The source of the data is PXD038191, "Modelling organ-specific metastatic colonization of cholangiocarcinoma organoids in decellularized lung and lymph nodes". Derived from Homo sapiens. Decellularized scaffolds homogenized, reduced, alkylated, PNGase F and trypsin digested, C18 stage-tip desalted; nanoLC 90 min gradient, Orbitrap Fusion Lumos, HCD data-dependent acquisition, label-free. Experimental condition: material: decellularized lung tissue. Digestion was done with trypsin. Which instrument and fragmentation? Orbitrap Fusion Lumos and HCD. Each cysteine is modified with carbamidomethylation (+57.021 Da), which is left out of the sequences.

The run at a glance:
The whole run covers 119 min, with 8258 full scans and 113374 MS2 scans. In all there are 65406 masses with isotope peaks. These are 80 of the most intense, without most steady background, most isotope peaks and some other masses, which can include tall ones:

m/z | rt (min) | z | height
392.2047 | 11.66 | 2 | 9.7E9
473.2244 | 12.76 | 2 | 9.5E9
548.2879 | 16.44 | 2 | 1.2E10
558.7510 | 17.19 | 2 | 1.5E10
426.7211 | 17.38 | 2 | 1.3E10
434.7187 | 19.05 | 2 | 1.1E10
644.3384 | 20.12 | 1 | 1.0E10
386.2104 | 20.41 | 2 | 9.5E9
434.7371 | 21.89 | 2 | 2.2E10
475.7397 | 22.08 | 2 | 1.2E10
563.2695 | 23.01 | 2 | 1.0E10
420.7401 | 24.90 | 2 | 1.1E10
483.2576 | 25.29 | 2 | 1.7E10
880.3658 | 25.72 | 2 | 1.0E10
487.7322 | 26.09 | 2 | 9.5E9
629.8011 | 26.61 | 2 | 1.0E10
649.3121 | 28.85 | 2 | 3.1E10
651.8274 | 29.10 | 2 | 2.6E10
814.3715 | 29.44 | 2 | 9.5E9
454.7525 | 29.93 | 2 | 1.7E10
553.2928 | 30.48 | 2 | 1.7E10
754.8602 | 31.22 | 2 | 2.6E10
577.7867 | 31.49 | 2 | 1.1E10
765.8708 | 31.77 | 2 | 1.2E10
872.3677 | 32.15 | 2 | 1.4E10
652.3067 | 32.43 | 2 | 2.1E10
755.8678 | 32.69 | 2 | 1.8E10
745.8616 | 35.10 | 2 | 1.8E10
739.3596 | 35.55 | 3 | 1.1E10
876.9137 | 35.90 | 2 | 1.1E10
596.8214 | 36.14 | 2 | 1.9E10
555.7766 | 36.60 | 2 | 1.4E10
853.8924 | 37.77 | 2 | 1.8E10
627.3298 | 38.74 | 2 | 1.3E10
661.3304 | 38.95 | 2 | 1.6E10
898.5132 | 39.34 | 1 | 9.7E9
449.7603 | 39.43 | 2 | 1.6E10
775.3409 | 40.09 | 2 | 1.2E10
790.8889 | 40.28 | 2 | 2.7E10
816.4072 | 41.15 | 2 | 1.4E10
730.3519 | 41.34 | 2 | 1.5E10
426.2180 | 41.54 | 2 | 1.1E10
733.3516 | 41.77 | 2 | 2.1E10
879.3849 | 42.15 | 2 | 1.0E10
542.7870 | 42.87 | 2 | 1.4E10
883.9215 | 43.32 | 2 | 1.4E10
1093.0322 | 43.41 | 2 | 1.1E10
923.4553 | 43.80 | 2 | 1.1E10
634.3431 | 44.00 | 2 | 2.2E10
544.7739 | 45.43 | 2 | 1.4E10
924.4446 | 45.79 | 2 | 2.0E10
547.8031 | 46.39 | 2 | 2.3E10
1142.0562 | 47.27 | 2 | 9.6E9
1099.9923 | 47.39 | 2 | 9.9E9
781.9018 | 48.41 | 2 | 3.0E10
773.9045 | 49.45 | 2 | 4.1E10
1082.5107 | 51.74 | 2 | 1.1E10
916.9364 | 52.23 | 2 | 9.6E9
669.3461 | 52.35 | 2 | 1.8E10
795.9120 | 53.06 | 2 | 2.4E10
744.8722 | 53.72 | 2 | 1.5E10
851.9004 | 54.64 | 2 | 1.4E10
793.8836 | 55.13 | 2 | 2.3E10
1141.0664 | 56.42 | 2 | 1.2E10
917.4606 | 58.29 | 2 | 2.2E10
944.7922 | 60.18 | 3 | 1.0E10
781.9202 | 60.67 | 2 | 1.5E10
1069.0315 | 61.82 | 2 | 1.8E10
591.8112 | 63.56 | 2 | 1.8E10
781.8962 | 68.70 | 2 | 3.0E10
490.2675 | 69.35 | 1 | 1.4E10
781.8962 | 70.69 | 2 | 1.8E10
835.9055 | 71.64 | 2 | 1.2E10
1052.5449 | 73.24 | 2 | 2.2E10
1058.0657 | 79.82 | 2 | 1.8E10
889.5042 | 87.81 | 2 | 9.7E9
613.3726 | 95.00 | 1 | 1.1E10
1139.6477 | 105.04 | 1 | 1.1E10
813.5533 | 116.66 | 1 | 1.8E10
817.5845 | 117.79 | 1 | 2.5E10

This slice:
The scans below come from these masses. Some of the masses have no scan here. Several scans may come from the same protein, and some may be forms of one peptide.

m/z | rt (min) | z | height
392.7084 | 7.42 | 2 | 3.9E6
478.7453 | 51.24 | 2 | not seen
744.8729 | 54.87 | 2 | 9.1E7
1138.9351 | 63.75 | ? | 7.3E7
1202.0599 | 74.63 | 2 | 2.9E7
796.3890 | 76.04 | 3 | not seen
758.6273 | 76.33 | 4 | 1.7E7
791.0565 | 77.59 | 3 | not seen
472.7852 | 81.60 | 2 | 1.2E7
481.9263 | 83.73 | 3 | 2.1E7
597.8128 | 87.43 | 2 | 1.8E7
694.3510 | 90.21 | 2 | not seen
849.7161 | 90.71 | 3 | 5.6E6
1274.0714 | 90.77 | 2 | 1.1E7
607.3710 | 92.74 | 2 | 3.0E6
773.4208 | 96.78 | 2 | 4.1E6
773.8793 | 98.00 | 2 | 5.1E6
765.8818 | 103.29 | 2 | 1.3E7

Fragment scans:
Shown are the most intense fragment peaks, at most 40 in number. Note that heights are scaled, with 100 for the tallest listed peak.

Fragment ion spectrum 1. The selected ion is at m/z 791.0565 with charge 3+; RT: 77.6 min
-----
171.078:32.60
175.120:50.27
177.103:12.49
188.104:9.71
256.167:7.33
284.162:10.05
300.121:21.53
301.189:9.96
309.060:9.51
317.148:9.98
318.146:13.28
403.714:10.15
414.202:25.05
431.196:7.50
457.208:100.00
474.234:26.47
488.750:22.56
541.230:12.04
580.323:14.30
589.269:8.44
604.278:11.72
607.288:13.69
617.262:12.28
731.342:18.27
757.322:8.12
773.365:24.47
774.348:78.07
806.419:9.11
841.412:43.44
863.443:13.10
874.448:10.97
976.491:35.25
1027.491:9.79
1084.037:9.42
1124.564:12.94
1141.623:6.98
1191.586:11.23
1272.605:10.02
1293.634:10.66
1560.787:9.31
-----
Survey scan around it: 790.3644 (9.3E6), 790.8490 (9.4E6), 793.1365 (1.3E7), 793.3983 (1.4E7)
Possible sequences:
- GFP[Oxidation]GLEGHPGLP[Oxidation]GFP[Oxidation]GPEGPPGPR - 30%
Peaks accounted for:
-----
171.078:32.60 = ?
175.120:50.27 = y1
177.103:12.49 = a2
188.104:9.71 = ?
256.167:7.33 = ?
284.162:10.05 = internal P[Oxidation]GL
300.121:21.53 = ?
301.189:9.96 = ?
309.060:9.51 = ?
317.148:9.98 = ?
318.146:13.28 = b3
403.714:10.15 = y8²⁺
414.202:25.05 = ?
431.196:7.50 = internal P[Oxidation]GFP[Oxidation]
457.208:100.00 = ?
474.234:26.47 = ?
488.750:22.56 = y10²⁺
541.230:12.04 = ?
580.323:14.30 = y6
589.269:8.44 = ?
604.278:11.72 = ?
607.288:13.69 = internal P[Oxidation]GLEGH
617.262:12.28 = ?
731.342:18.27 = ?
757.322:8.12 = ?
773.365:24.47 = ?
774.348:78.07 = ?
806.419:9.11 = y8
841.412:43.44 = ?
863.443:13.10 = y9
874.448:10.97 = ?
976.491:35.25 = y10
1027.491:9.79 = ?
1084.037:9.42 = y22²⁺
1124.564:12.94 = ?
1141.623:6.98 = ?
1191.586:11.23 = b12
1272.605:10.02 = ?
1293.634:10.66 = y13
1560.787:9.31 = y16
-----

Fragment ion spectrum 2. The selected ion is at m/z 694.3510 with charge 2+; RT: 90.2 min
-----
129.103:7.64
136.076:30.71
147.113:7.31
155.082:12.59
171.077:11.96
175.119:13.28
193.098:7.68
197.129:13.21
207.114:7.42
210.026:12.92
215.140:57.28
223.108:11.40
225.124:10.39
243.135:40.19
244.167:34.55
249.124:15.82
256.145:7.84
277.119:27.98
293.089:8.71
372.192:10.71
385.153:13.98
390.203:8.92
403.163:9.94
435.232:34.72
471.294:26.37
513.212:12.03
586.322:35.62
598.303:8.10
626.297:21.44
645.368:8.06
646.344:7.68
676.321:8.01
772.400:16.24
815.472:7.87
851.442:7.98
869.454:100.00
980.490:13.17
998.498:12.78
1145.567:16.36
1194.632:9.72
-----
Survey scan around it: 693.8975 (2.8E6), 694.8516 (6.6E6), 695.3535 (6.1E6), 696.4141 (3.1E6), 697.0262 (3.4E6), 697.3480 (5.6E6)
Possible sequences:
- ELFEPWN[Deamidated]NLPK - 95%
Peaks accounted for:
-----
129.103:7.64 = y1-H2O
136.076:30.71 = ?
147.113:7.31 = y1
155.082:12.59 = ?
171.077:11.96 = ?
175.119:13.28 = ?
193.098:7.68 = ?
197.129:13.21 = ?
207.114:7.42 = ?
210.026:12.92 = ?
215.140:57.28 = a2
223.108:11.40 = ?
225.124:10.39 = b2-H2O
243.135:40.19 = b2
244.167:34.55 = y2
249.124:15.82 = internal FE-CO
256.145:7.84 = ?
277.119:27.98 = internal FE
293.089:8.71 = ?
372.192:10.71 = b3-H2O
385.153:13.98 = ?
390.203:8.92 = b3
403.163:9.94 = ?
435.232:34.72 = y7²⁺
471.294:26.37 = y4
513.212:12.03 = internal PWN[Deamidated]N
586.322:35.62 = y5
598.303:8.10 = ?
626.297:21.44 = internal PWN[Deamidated]NL
645.368:8.06 = ?
646.344:7.68 = ?
676.321:8.01 = ?
772.400:16.24 = y6
815.472:7.87 = ?
851.442:7.98 = ?
869.454:100.00 = y7
980.490:13.17 = y8-H2O
998.498:12.78 = y8
1145.567:16.36 = y9
1194.632:9.72 = ?
-----

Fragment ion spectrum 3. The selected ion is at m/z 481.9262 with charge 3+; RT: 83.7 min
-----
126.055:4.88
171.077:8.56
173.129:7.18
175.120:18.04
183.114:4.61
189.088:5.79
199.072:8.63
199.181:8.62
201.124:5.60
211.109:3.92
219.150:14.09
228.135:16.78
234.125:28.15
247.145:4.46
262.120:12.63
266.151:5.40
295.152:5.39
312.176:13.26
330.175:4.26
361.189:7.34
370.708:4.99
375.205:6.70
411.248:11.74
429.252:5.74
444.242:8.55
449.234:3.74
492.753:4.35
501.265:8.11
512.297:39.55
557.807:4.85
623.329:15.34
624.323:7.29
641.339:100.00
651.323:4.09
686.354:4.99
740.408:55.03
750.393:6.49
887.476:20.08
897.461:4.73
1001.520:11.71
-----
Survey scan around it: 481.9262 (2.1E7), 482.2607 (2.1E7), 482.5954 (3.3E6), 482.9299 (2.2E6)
Possible sequences:
- ESLLNFVETVHR - 99%
Peaks accounted for:
-----
126.055:4.88 = ?
171.077:8.56 = ?
173.129:7.18 = internal SL-CO
175.120:18.04 = y1
183.114:4.61 = internal SL-H2O
189.088:5.79 = a2
199.072:8.63 = b2-H2O
199.181:8.62 = ?
201.124:5.60 = internal SL
211.109:3.92 = ?
219.150:14.09 = internal FV-CO
228.135:16.78 = internal LN
234.125:28.15 = internal NF-CO
247.145:4.46 = internal FV
262.120:12.63 = internal NF
266.151:5.40 = ?
295.152:5.39 = y2-NH3
312.176:13.26 = y2
330.175:4.26 = ?
361.189:7.34 = internal NFV
370.708:4.99 = y6²⁺
375.205:6.70 = internal LNF
411.248:11.74 = y3
429.252:5.74 = ?
444.242:8.55 = y7²⁺
449.234:3.74 = ?
492.753:4.35 = y8-NH3²⁺
501.265:8.11 = y8²⁺
512.297:39.55 = y4
557.807:4.85 = y9²⁺
623.329:15.34 = y5-H2O
624.323:7.29 = ?
641.339:100.00 = y5
651.323:4.09 = ?
686.354:4.99 = b6-H2O
740.408:55.03 = y6
750.393:6.49 = ?
887.476:20.08 = y7
897.461:4.73 = ?
1001.520:11.71 = y8
-----

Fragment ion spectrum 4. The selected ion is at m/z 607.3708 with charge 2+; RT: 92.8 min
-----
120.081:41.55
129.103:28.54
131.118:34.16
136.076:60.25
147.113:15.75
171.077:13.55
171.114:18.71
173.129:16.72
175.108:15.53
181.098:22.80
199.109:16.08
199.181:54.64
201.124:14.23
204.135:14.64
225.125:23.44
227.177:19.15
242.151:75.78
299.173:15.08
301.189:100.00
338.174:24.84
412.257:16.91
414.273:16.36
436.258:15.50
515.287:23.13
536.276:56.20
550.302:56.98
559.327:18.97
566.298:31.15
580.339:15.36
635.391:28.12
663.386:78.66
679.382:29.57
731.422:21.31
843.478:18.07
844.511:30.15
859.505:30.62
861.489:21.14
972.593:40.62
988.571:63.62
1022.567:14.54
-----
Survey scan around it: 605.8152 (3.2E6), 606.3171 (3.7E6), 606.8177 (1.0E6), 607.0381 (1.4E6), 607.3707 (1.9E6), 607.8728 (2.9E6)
Possible sequences:
- LQLGLQFLPGK - 99%
Peaks accounted for:
-----
120.081:41.55 = imm(F)
129.103:28.54 = y1-H2O
131.118:34.16 = ?
136.076:60.25 = ?
147.113:15.75 = y1
171.077:13.55 = ?
171.114:18.71 = ?
173.129:16.72 = ?
175.108:15.53 = ?
181.098:22.80 = ?
199.109:16.08 = ?
199.181:54.64 = ?
201.124:14.23 = ?
204.135:14.64 = y2
225.125:23.44 = b2-NH3
227.177:19.15 = ?
242.151:75.78 = b2
299.173:15.08 = internal QLG
301.189:100.00 = y3
338.174:24.84 = ?
412.257:16.91 = b4
414.273:16.36 = y4
436.258:15.50 = ?
515.287:23.13 = ?
536.276:56.20 = ?
550.302:56.98 = ?
559.327:18.97 = ?
566.298:31.15 = ?
580.339:15.36 = ?
635.391:28.12 = b6-H2O
663.386:78.66 = ?
679.382:29.57 = ?
731.422:21.31 = ?
843.478:18.07 = ?
844.511:30.15 = ?
859.505:30.62 = y8
861.489:21.14 = ?
972.593:40.62 = y9
988.571:63.62 = ?
1022.567:14.54 = ?
-----

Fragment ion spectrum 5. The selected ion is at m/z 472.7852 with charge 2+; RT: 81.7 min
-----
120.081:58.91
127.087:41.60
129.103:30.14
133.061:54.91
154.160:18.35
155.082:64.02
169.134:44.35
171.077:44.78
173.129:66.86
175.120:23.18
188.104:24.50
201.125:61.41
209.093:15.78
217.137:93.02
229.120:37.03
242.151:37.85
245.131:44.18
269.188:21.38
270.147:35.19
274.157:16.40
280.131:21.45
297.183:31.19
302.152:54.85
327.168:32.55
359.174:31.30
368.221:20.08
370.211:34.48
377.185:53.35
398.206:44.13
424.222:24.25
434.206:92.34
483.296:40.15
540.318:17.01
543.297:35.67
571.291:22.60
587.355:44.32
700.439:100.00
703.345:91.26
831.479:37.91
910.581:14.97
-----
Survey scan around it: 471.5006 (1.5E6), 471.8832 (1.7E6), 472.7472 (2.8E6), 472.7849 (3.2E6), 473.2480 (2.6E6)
Possible sequences:
- IMLGEILR - 98%
Peaks accounted for:
-----
120.081:58.91 = ?
127.087:41.60 = ?
129.103:30.14 = ?
133.061:54.91 = ?
154.160:18.35 = ?
155.082:64.02 = ?
169.134:44.35 = ?
171.077:44.78 = ?
173.129:66.86 = ?
175.120:23.18 = y1
188.104:24.50 = ?
201.125:61.41 = ?
209.093:15.78 = ?
217.137:93.02 = a2
229.120:37.03 = ?
242.151:37.85 = ?
245.131:44.18 = b2
269.188:21.38 = ?
270.147:35.19 = ?
274.157:16.40 = ?
280.131:21.45 = ?
297.183:31.19 = ?
302.152:54.85 = ?
327.168:32.55 = ?
359.174:31.30 = ?
368.221:20.08 = ?
370.211:34.48 = ?
377.185:53.35 = ?
398.206:44.13 = ?
424.222:24.25 = ?
434.206:92.34 = ?
483.296:40.15 = ?
540.318:17.01 = ?
543.297:35.67 = ?
571.291:22.60 = ?
587.355:44.32 = y5
700.439:100.00 = y6
703.345:91.26 = ?
831.479:37.91 = y7
910.581:14.97 = ?
-----

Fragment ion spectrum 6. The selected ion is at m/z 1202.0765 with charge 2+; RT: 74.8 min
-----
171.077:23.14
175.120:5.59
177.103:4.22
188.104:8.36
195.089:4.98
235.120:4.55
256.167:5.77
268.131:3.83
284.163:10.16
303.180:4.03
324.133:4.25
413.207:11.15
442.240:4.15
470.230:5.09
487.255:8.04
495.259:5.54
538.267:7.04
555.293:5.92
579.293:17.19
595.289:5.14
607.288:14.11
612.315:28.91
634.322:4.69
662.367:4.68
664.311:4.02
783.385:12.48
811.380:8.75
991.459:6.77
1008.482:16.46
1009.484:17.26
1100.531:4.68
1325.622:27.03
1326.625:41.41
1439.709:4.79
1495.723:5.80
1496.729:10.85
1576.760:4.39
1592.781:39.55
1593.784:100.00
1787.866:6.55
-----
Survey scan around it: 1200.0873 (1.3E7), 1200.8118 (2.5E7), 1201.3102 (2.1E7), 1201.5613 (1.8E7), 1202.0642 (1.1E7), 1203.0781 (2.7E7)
Possible sequences:
- GFP[Oxidation]GLEGHPGLP[Oxidation]GFP[Oxidation]GPEGP[Oxidation]P[Oxidation]GPR - 30%
Peaks accounted for:
-----
171.077:23.14 = ?
175.120:5.59 = y1
177.103:4.22 = a2
188.104:8.36 = ?
195.089:4.98 = ?
235.120:4.55 = ?
256.167:5.77 = ?
268.131:3.83 = internal P[Oxidation]GP
284.163:10.16 = internal P[Oxidation]GL
303.180:4.03 = ?
324.133:4.25 = internal EGH
413.207:11.15 = internal P[Oxidation]GLE
442.240:4.15 = y4
470.230:5.09 = internal P[Oxidation]GLEG
487.255:8.04 = ?
495.259:5.54 = ?
538.267:7.04 = y5-NH3
555.293:5.92 = y5
579.293:17.19 = ?
595.289:5.14 = y6-NH3
607.288:14.11 = internal P[Oxidation]GLEGH
612.315:28.91 = y6
634.322:4.69 = ?
662.367:4.68 = ?
664.311:4.02 = ?
783.385:12.48 = b16²⁺
811.380:8.75 = b8
991.459:6.77 = y10-NH3
1008.482:16.46 = y10
1009.484:17.26 = y10 M+1
1100.531:4.68 = ?
1325.622:27.03 = y13
1326.625:41.41 = y13 M+1
1439.709:4.79 = ?
1495.723:5.80 = y15
1496.729:10.85 = ?
1576.760:4.39 = ?
1592.781:39.55 = y16
1593.784:100.00 = ?
1787.866:6.55 = ?
-----

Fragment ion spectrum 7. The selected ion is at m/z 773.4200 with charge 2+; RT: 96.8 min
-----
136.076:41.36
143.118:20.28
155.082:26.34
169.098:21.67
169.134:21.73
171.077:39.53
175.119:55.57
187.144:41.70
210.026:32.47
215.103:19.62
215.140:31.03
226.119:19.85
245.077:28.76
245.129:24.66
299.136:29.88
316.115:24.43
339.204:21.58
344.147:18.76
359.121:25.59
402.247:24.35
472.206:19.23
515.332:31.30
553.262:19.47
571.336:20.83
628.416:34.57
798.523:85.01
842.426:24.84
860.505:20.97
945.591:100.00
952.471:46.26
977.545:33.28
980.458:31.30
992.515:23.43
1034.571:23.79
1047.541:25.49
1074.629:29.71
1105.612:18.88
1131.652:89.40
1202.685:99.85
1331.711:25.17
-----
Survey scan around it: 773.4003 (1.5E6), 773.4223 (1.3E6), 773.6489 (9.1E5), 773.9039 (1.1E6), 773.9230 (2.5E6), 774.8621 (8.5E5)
Possible sequences:
- VN[Deamidated]EAGEFGLILVQR - 98%
Peaks accounted for:
-----
136.076:41.36 = ?
143.118:20.28 = ?
155.082:26.34 = ?
169.098:21.67 = ?
169.134:21.73 = ?
171.077:39.53 = ?
175.119:55.57 = y1
187.144:41.70 = ?
210.026:32.47 = ?
215.103:19.62 = b2
215.140:31.03 = ?
226.119:19.85 = ?
245.077:28.76 = internal N[Deamidated]E
245.129:24.66 = ?
299.136:29.88 = ?
316.115:24.43 = internal N[Deamidated]EA
339.204:21.58 = ?
344.147:18.76 = b3
359.121:25.59 = ?
402.247:24.35 = y3
472.206:19.23 = b5
515.332:31.30 = y4
553.262:19.47 = ?
571.336:20.83 = ?
628.416:34.57 = y5
798.523:85.01 = y7
842.426:24.84 = ?
860.505:20.97 = ?
945.591:100.00 = y8
952.471:46.26 = ?
977.545:33.28 = ?
980.458:31.30 = ?
992.515:23.43 = ?
1034.571:23.79 = ?
1047.541:25.49 = ?
1074.629:29.71 = y9
1105.612:18.88 = ?
1131.652:89.40 = y10
1202.685:99.85 = y11
1331.711:25.17 = ?
-----

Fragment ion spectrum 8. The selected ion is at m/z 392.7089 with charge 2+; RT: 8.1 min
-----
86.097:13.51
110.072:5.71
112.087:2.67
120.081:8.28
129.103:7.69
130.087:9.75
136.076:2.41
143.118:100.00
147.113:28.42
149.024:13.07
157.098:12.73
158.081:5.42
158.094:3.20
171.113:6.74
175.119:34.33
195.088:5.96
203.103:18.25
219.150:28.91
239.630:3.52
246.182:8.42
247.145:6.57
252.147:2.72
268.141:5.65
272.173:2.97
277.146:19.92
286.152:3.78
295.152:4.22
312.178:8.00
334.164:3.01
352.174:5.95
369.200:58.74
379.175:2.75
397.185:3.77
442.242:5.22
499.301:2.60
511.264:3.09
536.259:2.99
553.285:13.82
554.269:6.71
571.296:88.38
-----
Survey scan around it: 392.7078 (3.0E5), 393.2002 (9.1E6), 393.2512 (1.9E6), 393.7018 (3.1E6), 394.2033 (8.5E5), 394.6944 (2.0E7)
Possible sequences:
- VGGTTGHR - 95%
Peaks accounted for:
-----
86.097:13.51 = ?
110.072:5.71 = imm(H)
112.087:2.67 = imm(R-NH3)
120.081:8.28 = ?
129.103:7.69 = a2
130.087:9.75 = ?
136.076:2.41 = ?
143.118:100.00 = ?
147.113:28.42 = ?
149.024:13.07 = ?
157.098:12.73 = b2
158.081:5.42 = ?
158.094:3.20 = y1-NH3
171.113:6.74 = ?
175.119:34.33 = y1
195.088:5.96 = internal GH
203.103:18.25 = internal TT
219.150:28.91 = ?
239.630:3.52 = ?
246.182:8.42 = ?
247.145:6.57 = ?
252.147:2.72 = ?
268.141:5.65 = ?
272.173:2.97 = ?
277.146:19.92 = y5-H2O²⁺
286.152:3.78 = y5²⁺
295.152:4.22 = y2-NH3
312.178:8.00 = y2
334.164:3.01 = y7-H2O²⁺
352.174:5.95 = y3-NH3
369.200:58.74 = y3
379.175:2.75 = ?
397.185:3.77 = internal TTGH
442.242:5.22 = ?
499.301:2.60 = ?
511.264:3.09 = ?
536.259:2.99 = ?
553.285:13.82 = y5-H2O
554.269:6.71 = y5-NH3
571.296:88.38 = y5
-----

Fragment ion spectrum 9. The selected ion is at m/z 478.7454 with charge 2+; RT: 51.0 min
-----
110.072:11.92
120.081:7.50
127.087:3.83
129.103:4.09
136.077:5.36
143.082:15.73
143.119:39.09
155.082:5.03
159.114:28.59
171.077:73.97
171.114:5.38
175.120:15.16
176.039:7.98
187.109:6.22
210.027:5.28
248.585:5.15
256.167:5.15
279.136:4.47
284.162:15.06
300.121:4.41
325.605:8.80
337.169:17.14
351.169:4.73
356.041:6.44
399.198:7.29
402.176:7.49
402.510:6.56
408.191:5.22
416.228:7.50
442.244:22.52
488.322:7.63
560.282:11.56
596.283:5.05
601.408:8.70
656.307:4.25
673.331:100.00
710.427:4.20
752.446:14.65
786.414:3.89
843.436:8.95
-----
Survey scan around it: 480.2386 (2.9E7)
Possible sequences:
- VSPSEQGPR - 65%
Peaks accounted for:
-----
110.072:11.92 = ?
120.081:7.50 = ?
127.087:3.83 = ?
129.103:4.09 = ?
136.077:5.36 = ?
143.082:15.73 = ?
143.119:39.09 = ?
155.082:5.03 = ?
159.114:28.59 = a2
171.077:73.97 = ?
171.114:5.38 = ?
175.120:15.16 = y1
176.039:7.98 = ?
187.109:6.22 = b2
210.027:5.28 = ?
248.585:5.15 = ?
256.167:5.15 = a3
279.136:4.47 = ?
284.162:15.06 = b3
300.121:4.41 = ?
325.605:8.80 = ?
337.169:17.14 = y6²⁺
351.169:4.73 = ?
356.041:6.44 = ?
399.198:7.29 = ?
402.176:7.49 = ?
402.510:6.56 = ?
408.191:5.22 = ?
416.228:7.50 = ?
442.244:22.52 = ?
488.322:7.63 = ?
560.282:11.56 = ?
596.283:5.05 = ?
601.408:8.70 = ?
656.307:4.25 = y6-NH3
673.331:100.00 = y6
710.427:4.20 = ?
752.446:14.65 = ?
786.414:3.89 = ?
843.436:8.95 = ?
-----

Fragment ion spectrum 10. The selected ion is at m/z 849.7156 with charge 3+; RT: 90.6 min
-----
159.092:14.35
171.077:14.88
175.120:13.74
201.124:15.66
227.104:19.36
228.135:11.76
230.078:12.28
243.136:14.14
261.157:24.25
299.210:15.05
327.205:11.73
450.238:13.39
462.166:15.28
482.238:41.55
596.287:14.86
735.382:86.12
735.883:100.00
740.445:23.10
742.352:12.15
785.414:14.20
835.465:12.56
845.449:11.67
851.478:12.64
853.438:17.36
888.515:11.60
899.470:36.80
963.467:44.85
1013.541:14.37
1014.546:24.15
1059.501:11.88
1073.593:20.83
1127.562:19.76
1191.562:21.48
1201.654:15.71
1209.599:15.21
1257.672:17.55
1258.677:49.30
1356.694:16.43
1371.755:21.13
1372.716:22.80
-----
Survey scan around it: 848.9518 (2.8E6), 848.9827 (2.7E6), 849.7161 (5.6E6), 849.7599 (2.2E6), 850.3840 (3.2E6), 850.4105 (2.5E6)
Possible sequences:
- NDYSYWLSTPEPMPM[Oxidation]SM[Oxidation]QPLK - 60%
Peaks accounted for:
-----
159.092:14.35 = imm(W)
171.077:14.88 = ?
175.120:13.74 = ?
201.124:15.66 = ?
227.104:19.36 = ?
228.135:11.76 = ?
230.078:12.28 = b2
243.136:14.14 = ?
261.157:24.25 = ?
299.210:15.05 = ?
327.205:11.73 = ?
450.238:13.39 = y8-CH4SO²⁺
462.166:15.28 = b4-H2O
482.238:41.55 = y8²⁺
596.287:14.86 = y10²⁺
735.382:86.12 = ?
735.883:100.00 = ?
740.445:23.10 = ?
742.352:12.15 = ?
785.414:14.20 = ?
835.465:12.56 = ?
845.449:11.67 = ?
851.478:12.64 = ?
853.438:17.36 = ?
888.515:11.60 = ?
899.470:36.80 = y8-CH4SO
963.467:44.85 = y8
1013.541:14.37 = ?
1014.546:24.15 = ?
1059.501:11.88 = ?
1073.593:20.83 = ?
1127.562:19.76 = y10-CH4SO
1191.562:21.48 = y10
1201.654:15.71 = ?
1209.599:15.21 = ?
1257.672:17.55 = ?
1258.677:49.30 = ?
1356.694:16.43 = ?
1371.755:21.13 = ?
1372.716:22.80 = ?
-----

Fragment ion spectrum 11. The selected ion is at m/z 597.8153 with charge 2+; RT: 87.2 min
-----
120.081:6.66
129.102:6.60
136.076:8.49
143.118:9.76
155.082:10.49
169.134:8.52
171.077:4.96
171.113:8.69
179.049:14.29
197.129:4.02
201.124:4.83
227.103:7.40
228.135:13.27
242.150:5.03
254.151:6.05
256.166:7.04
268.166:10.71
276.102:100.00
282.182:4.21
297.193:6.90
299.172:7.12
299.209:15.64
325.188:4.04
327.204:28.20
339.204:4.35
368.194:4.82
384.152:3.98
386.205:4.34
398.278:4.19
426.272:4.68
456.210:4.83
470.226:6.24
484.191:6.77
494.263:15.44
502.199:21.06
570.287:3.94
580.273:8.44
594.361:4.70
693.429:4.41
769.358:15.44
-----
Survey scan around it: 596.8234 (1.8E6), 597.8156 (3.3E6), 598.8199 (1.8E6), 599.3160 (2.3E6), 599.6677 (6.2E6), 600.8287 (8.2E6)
Possible sequences:
- AVGVVPGIPEPC - 99%
Peaks accounted for:
-----
120.081:6.66 = ?
129.102:6.60 = ?
136.076:8.49 = ?
143.118:9.76 = a2
155.082:10.49 = internal PG
169.134:8.52 = internal VP-CO
171.077:4.96 = ?
171.113:8.69 = b2
179.049:14.29 = y1
197.129:4.02 = internal VP
201.124:4.83 = ?
227.103:7.40 = internal PE
228.135:13.27 = b3
242.150:5.03 = ?
254.151:6.05 = internal VPG
256.166:7.04 = internal VGV
268.166:10.71 = internal PGI
276.102:100.00 = y2
282.182:4.21 = ?
297.193:6.90 = ?
299.172:7.12 = ?
299.209:15.64 = a4
325.188:4.04 = ?
327.204:28.20 = b4
339.204:4.35 = ?
368.194:4.82 = ?
384.152:3.98 = ?
386.205:4.34 = ?
398.278:4.19 = a5
426.272:4.68 = b5
456.210:4.83 = ?
470.226:6.24 = ?
484.191:6.77 = y4-H2O
494.263:15.44 = internal PGIPE
502.199:21.06 = y4
570.287:3.94 = ?
580.273:8.44 = ?
594.361:4.70 = ?
693.429:4.41 = b8
769.358:15.44 = y7
-----

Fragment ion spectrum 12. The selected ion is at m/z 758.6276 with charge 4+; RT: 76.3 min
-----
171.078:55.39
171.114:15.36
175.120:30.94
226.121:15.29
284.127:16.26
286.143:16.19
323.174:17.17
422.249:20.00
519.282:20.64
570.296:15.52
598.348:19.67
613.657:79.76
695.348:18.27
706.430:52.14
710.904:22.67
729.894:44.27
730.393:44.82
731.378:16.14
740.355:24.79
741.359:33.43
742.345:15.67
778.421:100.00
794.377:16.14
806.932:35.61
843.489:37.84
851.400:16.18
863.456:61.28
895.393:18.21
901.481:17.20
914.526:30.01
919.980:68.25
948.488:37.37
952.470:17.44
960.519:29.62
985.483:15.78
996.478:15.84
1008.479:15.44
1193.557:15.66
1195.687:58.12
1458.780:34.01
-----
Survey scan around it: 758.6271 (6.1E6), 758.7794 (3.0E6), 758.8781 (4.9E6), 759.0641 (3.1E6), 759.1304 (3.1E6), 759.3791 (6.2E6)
Possible sequences:
- GLDGP[Oxidation]P[Oxidation]GPDGLQGP[Oxidation]P[Oxidation]GPP[Oxidation]GTSSVAHGFLITR - 20%
- GLDGPP[Oxidation]GP[Oxidation]DGLQGP[Oxidation]P[Oxidation]GPP[Oxidation]GTSSVAHGFLITR - 20%
Localization is not certain.
Peaks accounted for, taking the likeliest candidate:
-----
171.078:55.39 = internal GP[Oxidation]
171.114:15.36 = b2
175.120:30.94 = y1
226.121:15.29 = ?
284.127:16.26 = internal GP[Oxidation]P[Oxidation]
286.143:16.19 = b3
323.174:17.17 = ?
422.249:20.00 = y7²⁺
519.282:20.64 = y15³⁺
570.296:15.52 = ?
598.348:19.67 = ?
613.657:79.76 = y18³⁺
695.348:18.27 = ?
706.430:52.14 = y6
710.904:22.67 = ?
729.894:44.27 = y14²⁺
730.393:44.82 = y14²⁺ M+1
731.378:16.14 = ?
740.355:24.79 = ?
741.359:33.43 = ?
742.345:15.67 = ?
778.421:100.00 = y15²⁺
794.377:16.14 = ?
806.932:35.61 = y16²⁺
843.489:37.84 = y7
851.400:16.18 = ?
863.456:61.28 = y17²⁺
895.393:18.21 = b10
901.481:17.20 = ?
914.526:30.01 = y8
919.980:68.25 = y18²⁺
948.488:37.37 = y19²⁺
952.470:17.44 = ?
960.519:29.62 = ?
985.483:15.78 = ?
996.478:15.84 = ?
1008.479:15.44 = b11
1193.557:15.66 = b13
1195.687:58.12 = ?
1458.780:34.01 = y14
-----

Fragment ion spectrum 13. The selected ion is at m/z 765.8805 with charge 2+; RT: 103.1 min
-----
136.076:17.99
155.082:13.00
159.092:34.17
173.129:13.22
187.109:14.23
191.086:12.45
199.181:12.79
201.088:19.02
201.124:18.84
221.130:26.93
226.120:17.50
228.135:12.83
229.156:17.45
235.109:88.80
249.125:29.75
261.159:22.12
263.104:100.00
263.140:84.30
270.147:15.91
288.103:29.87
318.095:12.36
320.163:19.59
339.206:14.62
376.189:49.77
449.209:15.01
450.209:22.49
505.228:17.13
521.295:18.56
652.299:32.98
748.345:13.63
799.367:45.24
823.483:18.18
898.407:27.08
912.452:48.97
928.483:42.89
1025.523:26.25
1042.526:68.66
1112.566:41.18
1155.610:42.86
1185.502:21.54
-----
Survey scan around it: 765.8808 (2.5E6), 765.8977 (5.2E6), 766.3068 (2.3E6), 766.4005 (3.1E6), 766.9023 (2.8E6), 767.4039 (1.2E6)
Possible sequences:
- MSSLSILFFDENK - 99%
Peaks accounted for:
-----
136.076:17.99 = ?
155.082:13.00 = ?
159.092:34.17 = ?
173.129:13.22 = ?
187.109:14.23 = ?
191.086:12.45 = a2
199.181:12.79 = ?
201.088:19.02 = ?
201.124:18.84 = ?
221.130:26.93 = ?
226.120:17.50 = ?
228.135:12.83 = ?
229.156:17.45 = ?
235.109:88.80 = ?
249.125:29.75 = ?
261.159:22.12 = y2
263.104:100.00 = ?
263.140:84.30 = ?
270.147:15.91 = ?
288.103:29.87 = b3-H2O
318.095:12.36 = ?
320.163:19.59 = ?
339.206:14.62 = ?
376.189:49.77 = ?
449.209:15.01 = ?
450.209:22.49 = ?
505.228:17.13 = y4
521.295:18.56 = ?
652.299:32.98 = y5
748.345:13.63 = ?
799.367:45.24 = y6
823.483:18.18 = ?
898.407:27.08 = ?
912.452:48.97 = y7
928.483:42.89 = ?
1025.523:26.25 = y8
1042.526:68.66 = ?
1112.566:41.18 = y9
1155.610:42.86 = ?
1185.502:21.54 = ?
-----
Probable co-eluting peptide: DFLLNYPFSTSVK (2+, m/z 765.90): b2 263.10, b3 376.19, y5 521.30, y8 928.48, y9 1042.53, y10 1155.61

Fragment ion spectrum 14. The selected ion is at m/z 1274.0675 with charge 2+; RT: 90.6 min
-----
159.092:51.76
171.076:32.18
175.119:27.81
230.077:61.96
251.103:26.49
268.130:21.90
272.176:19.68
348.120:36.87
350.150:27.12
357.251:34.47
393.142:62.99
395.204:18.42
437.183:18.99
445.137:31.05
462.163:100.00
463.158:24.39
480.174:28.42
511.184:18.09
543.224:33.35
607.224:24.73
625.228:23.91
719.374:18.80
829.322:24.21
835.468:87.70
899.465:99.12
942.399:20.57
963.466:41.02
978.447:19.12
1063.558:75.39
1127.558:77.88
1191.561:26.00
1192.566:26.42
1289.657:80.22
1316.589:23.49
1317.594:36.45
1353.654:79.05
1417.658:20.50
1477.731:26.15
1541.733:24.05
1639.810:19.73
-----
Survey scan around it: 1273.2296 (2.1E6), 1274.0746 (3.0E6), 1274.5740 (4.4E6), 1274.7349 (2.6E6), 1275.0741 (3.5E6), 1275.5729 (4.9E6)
Possible sequences:
- NDYSYWLSTPEPMPM[Oxidation]SM[Oxidation]QPLK - 98%
Peaks accounted for:
-----
159.092:51.76 = imm(W)
171.076:32.18 = ?
175.119:27.81 = ?
230.077:61.96 = b2
251.103:26.49 = ?
268.130:21.90 = ?
272.176:19.68 = ?
348.120:36.87 = ?
350.150:27.12 = ?
357.251:34.47 = y3
393.142:62.99 = b3
395.204:18.42 = ?
437.183:18.99 = internal SYW
445.137:31.05 = ?
462.163:100.00 = b4-H2O
463.158:24.39 = ?
480.174:28.42 = b4
511.184:18.09 = ?
543.224:33.35 = ?
607.224:24.73 = internal PM[Oxidation]SM[Oxidation]Q
625.228:23.91 = b5-H2O
719.374:18.80 = y6
829.322:24.21 = b6
835.468:87.70 = ?
899.465:99.12 = y8-CH4SO
942.399:20.57 = b7
963.466:41.02 = y8
978.447:19.12 = ?
1063.558:75.39 = ?
1127.558:77.88 = y10-CH4SO
1191.561:26.00 = y10
1192.566:26.42 = y10 M+1
1289.657:80.22 = ?
1316.589:23.49 = ?
1317.594:36.45 = ?
1353.654:79.05 = y12-CH4SO
1417.658:20.50 = y12
1477.731:26.15 = ?
1541.733:24.05 = y14-CH4SO
1639.810:19.73 = ?
-----

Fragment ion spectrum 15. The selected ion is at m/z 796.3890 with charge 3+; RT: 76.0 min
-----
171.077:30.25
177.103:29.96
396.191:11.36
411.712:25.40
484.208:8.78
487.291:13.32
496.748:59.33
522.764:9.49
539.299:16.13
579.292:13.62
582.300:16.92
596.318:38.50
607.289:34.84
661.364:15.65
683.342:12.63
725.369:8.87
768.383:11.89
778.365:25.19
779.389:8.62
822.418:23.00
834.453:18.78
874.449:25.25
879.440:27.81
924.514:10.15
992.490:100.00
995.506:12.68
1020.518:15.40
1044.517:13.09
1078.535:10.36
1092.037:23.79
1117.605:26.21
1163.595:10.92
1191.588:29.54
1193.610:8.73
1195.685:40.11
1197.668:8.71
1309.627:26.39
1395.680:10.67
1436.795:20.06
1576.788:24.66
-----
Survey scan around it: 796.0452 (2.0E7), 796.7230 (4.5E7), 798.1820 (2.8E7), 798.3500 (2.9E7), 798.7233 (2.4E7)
Possible sequences:
- GFP[Oxidation]GLEGHPGLP[Oxidation]GFP[Oxidation]GPEGPP[Oxidation]GPR - 25%
- GFPGLEGHP[Oxidation]GLP[Oxidation]GFP[Oxidation]GPEGPP[Oxidation]GPR - 5%
Localization is not certain.
Peaks accounted for, taking the likeliest candidate:
-----
171.077:30.25 = internal P[Oxidation]G
177.103:29.96 = a2
396.191:11.36 = ?
411.712:25.40 = y8²⁺
484.208:8.78 = ?
487.291:13.32 = ?
496.748:59.33 = y10²⁺
522.764:9.49 = ?
539.299:16.13 = y5
579.292:13.62 = y6-NH3
582.300:16.92 = ?
596.318:38.50 = y6
607.289:34.84 = internal P[Oxidation]GLEGH
661.364:15.65 = ?
683.342:12.63 = ?
725.369:8.87 = y7
768.383:11.89 = ?
778.365:25.19 = ?
779.389:8.62 = ?
822.418:23.00 = y8
834.453:18.78 = ?
874.449:25.25 = ?
879.440:27.81 = y9
924.514:10.15 = ?
992.490:100.00 = y10
995.506:12.68 = ?
1020.518:15.40 = ?
1044.517:13.09 = ?
1078.535:10.36 = b11
1092.037:23.79 = y22²⁺
1117.605:26.21 = ?
1163.595:10.92 = a12
1191.588:29.54 = b12
1193.610:8.73 = ?
1195.685:40.11 = ?
1197.668:8.71 = ?
1309.627:26.39 = y13
1395.680:10.67 = b14
1436.795:20.06 = ?
1576.788:24.66 = y16
-----

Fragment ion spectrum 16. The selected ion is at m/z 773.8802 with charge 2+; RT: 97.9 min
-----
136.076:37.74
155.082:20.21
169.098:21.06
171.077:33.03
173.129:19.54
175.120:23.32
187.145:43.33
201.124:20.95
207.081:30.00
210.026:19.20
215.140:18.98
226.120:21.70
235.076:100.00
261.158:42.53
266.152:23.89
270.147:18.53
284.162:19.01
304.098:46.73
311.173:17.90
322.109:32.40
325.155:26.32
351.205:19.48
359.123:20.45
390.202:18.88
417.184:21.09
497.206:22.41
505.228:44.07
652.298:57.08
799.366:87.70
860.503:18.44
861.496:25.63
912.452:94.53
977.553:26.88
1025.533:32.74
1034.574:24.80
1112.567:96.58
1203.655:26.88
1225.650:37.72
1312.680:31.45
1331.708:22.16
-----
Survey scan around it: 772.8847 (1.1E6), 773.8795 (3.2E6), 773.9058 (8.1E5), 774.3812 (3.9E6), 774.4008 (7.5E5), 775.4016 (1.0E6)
Relative to scan 13, the neutral mass is about 16.00 Da heavier. Recurring here: scan 13's y2, y4, y5, y6, y7, y8 and y9.
Possible sequences:
- M[Oxidation]SSLSILFFDENK - 99%
Peaks accounted for:
-----
136.076:37.74 = ?
155.082:20.21 = ?
169.098:21.06 = ?
171.077:33.03 = b2-CH4SO
173.129:19.54 = internal SL-CO
175.120:23.32 = ?
187.145:43.33 = ?
201.124:20.95 = internal SL
207.081:30.00 = a2
210.026:19.20 = ?
215.140:18.98 = ?
226.120:21.70 = ?
235.076:100.00 = b2
261.158:42.53 = y2
266.152:23.89 = ?
270.147:18.53 = ?
284.162:19.01 = ?
304.098:46.73 = b3-H2O
311.173:17.90 = ?
322.109:32.40 = b3
325.155:26.32 = ?
351.205:19.48 = ?
359.123:20.45 = internal DEN
390.202:18.88 = y3
417.184:21.09 = b4-H2O
497.206:22.41 = ?
505.228:44.07 = y4
652.298:57.08 = y5
799.366:87.70 = y6
860.503:18.44 = ?
861.496:25.63 = ?
912.452:94.53 = y7
977.553:26.88 = ?
1025.533:32.74 = y8
1034.574:24.80 = ?
1112.567:96.58 = y9
1203.655:26.88 = ?
1225.650:37.72 = y10
1312.680:31.45 = y11
1331.708:22.16 = ?
-----

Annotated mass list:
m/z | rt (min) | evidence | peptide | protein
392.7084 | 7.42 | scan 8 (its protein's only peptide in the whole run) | VGGTTGHR | IFT20 (rests on one peptide)
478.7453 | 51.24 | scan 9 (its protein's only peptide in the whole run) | VSPSEQGPR (uncertain) | PLEKHG4B, if the peptide is right (rests on one peptide)
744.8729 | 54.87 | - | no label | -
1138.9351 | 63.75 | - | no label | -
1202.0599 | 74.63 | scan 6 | GFP[Oxidation]GLEGHPGLP[Oxidation]GFP[Oxidation]GPEGP[Oxidation]P[Oxidation]GPR (only a guess) | COL4A5, if the peptide is right
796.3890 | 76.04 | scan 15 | GFP[Oxidation]GLEGHPGLP[Oxidation]GFP[Oxidation]GPEGPP[Oxidation]GPR (only a guess) | COL4A5, if the peptide is right
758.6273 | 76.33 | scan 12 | GLDGP[Oxidation]P[Oxidation]GPDGLQGP[Oxidation]P[Oxidation]GPP[Oxidation]GTSSVAHGFLITR (only a guess) | COL4A5, if the peptide is right
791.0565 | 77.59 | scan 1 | GFP[Oxidation]GLEGHPGLP[Oxidation]GFP[Oxidation]GPEGPPGPR (only a guess) | COL4A5, if the peptide is right
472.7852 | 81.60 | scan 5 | IMLGEILR | APOBEC3G
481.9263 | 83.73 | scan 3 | ESLLNFVETVHR | CPZ
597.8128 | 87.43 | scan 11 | AVGVVPGIPEPC | BMP3
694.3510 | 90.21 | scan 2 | ELFEPWN[Deamidated]NLPK | APOBEC3G
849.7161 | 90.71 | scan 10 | NDYSYWLSTPEPMPM[Oxidation]SM[Oxidation]QPLK (uncertain) | COL4A5, if the peptide is right
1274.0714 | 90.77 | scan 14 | NDYSYWLSTPEPMPM[Oxidation]SM[Oxidation]QPLK | COL4A5
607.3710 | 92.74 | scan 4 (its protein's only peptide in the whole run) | LQLGLQFLPGK | COL27A1 (rests on one peptide)
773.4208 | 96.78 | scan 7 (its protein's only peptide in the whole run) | VN[Deamidated]EAGEFGLILVQR | EGFL6 (rests on one peptide)
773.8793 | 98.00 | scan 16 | M[Oxidation]SSLSILFFDENK | BMP3
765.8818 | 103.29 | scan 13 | MSSLSILFFDENK | BMP3

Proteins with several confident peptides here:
- Scans 2 and 5: 2 peptides of DNA dC->dU-editing enzyme APOBEC-3G (APOBEC3G, Q9HC16). These scans cover residues 170-180 and 187-194 of its 384 residues.
- Scans 11, 13 and 16: 2 peptides of Bone morphogenetic protein 3 (BMP3, P12645). These scans cover residues 425-436 and 442-454 of its 472 residues.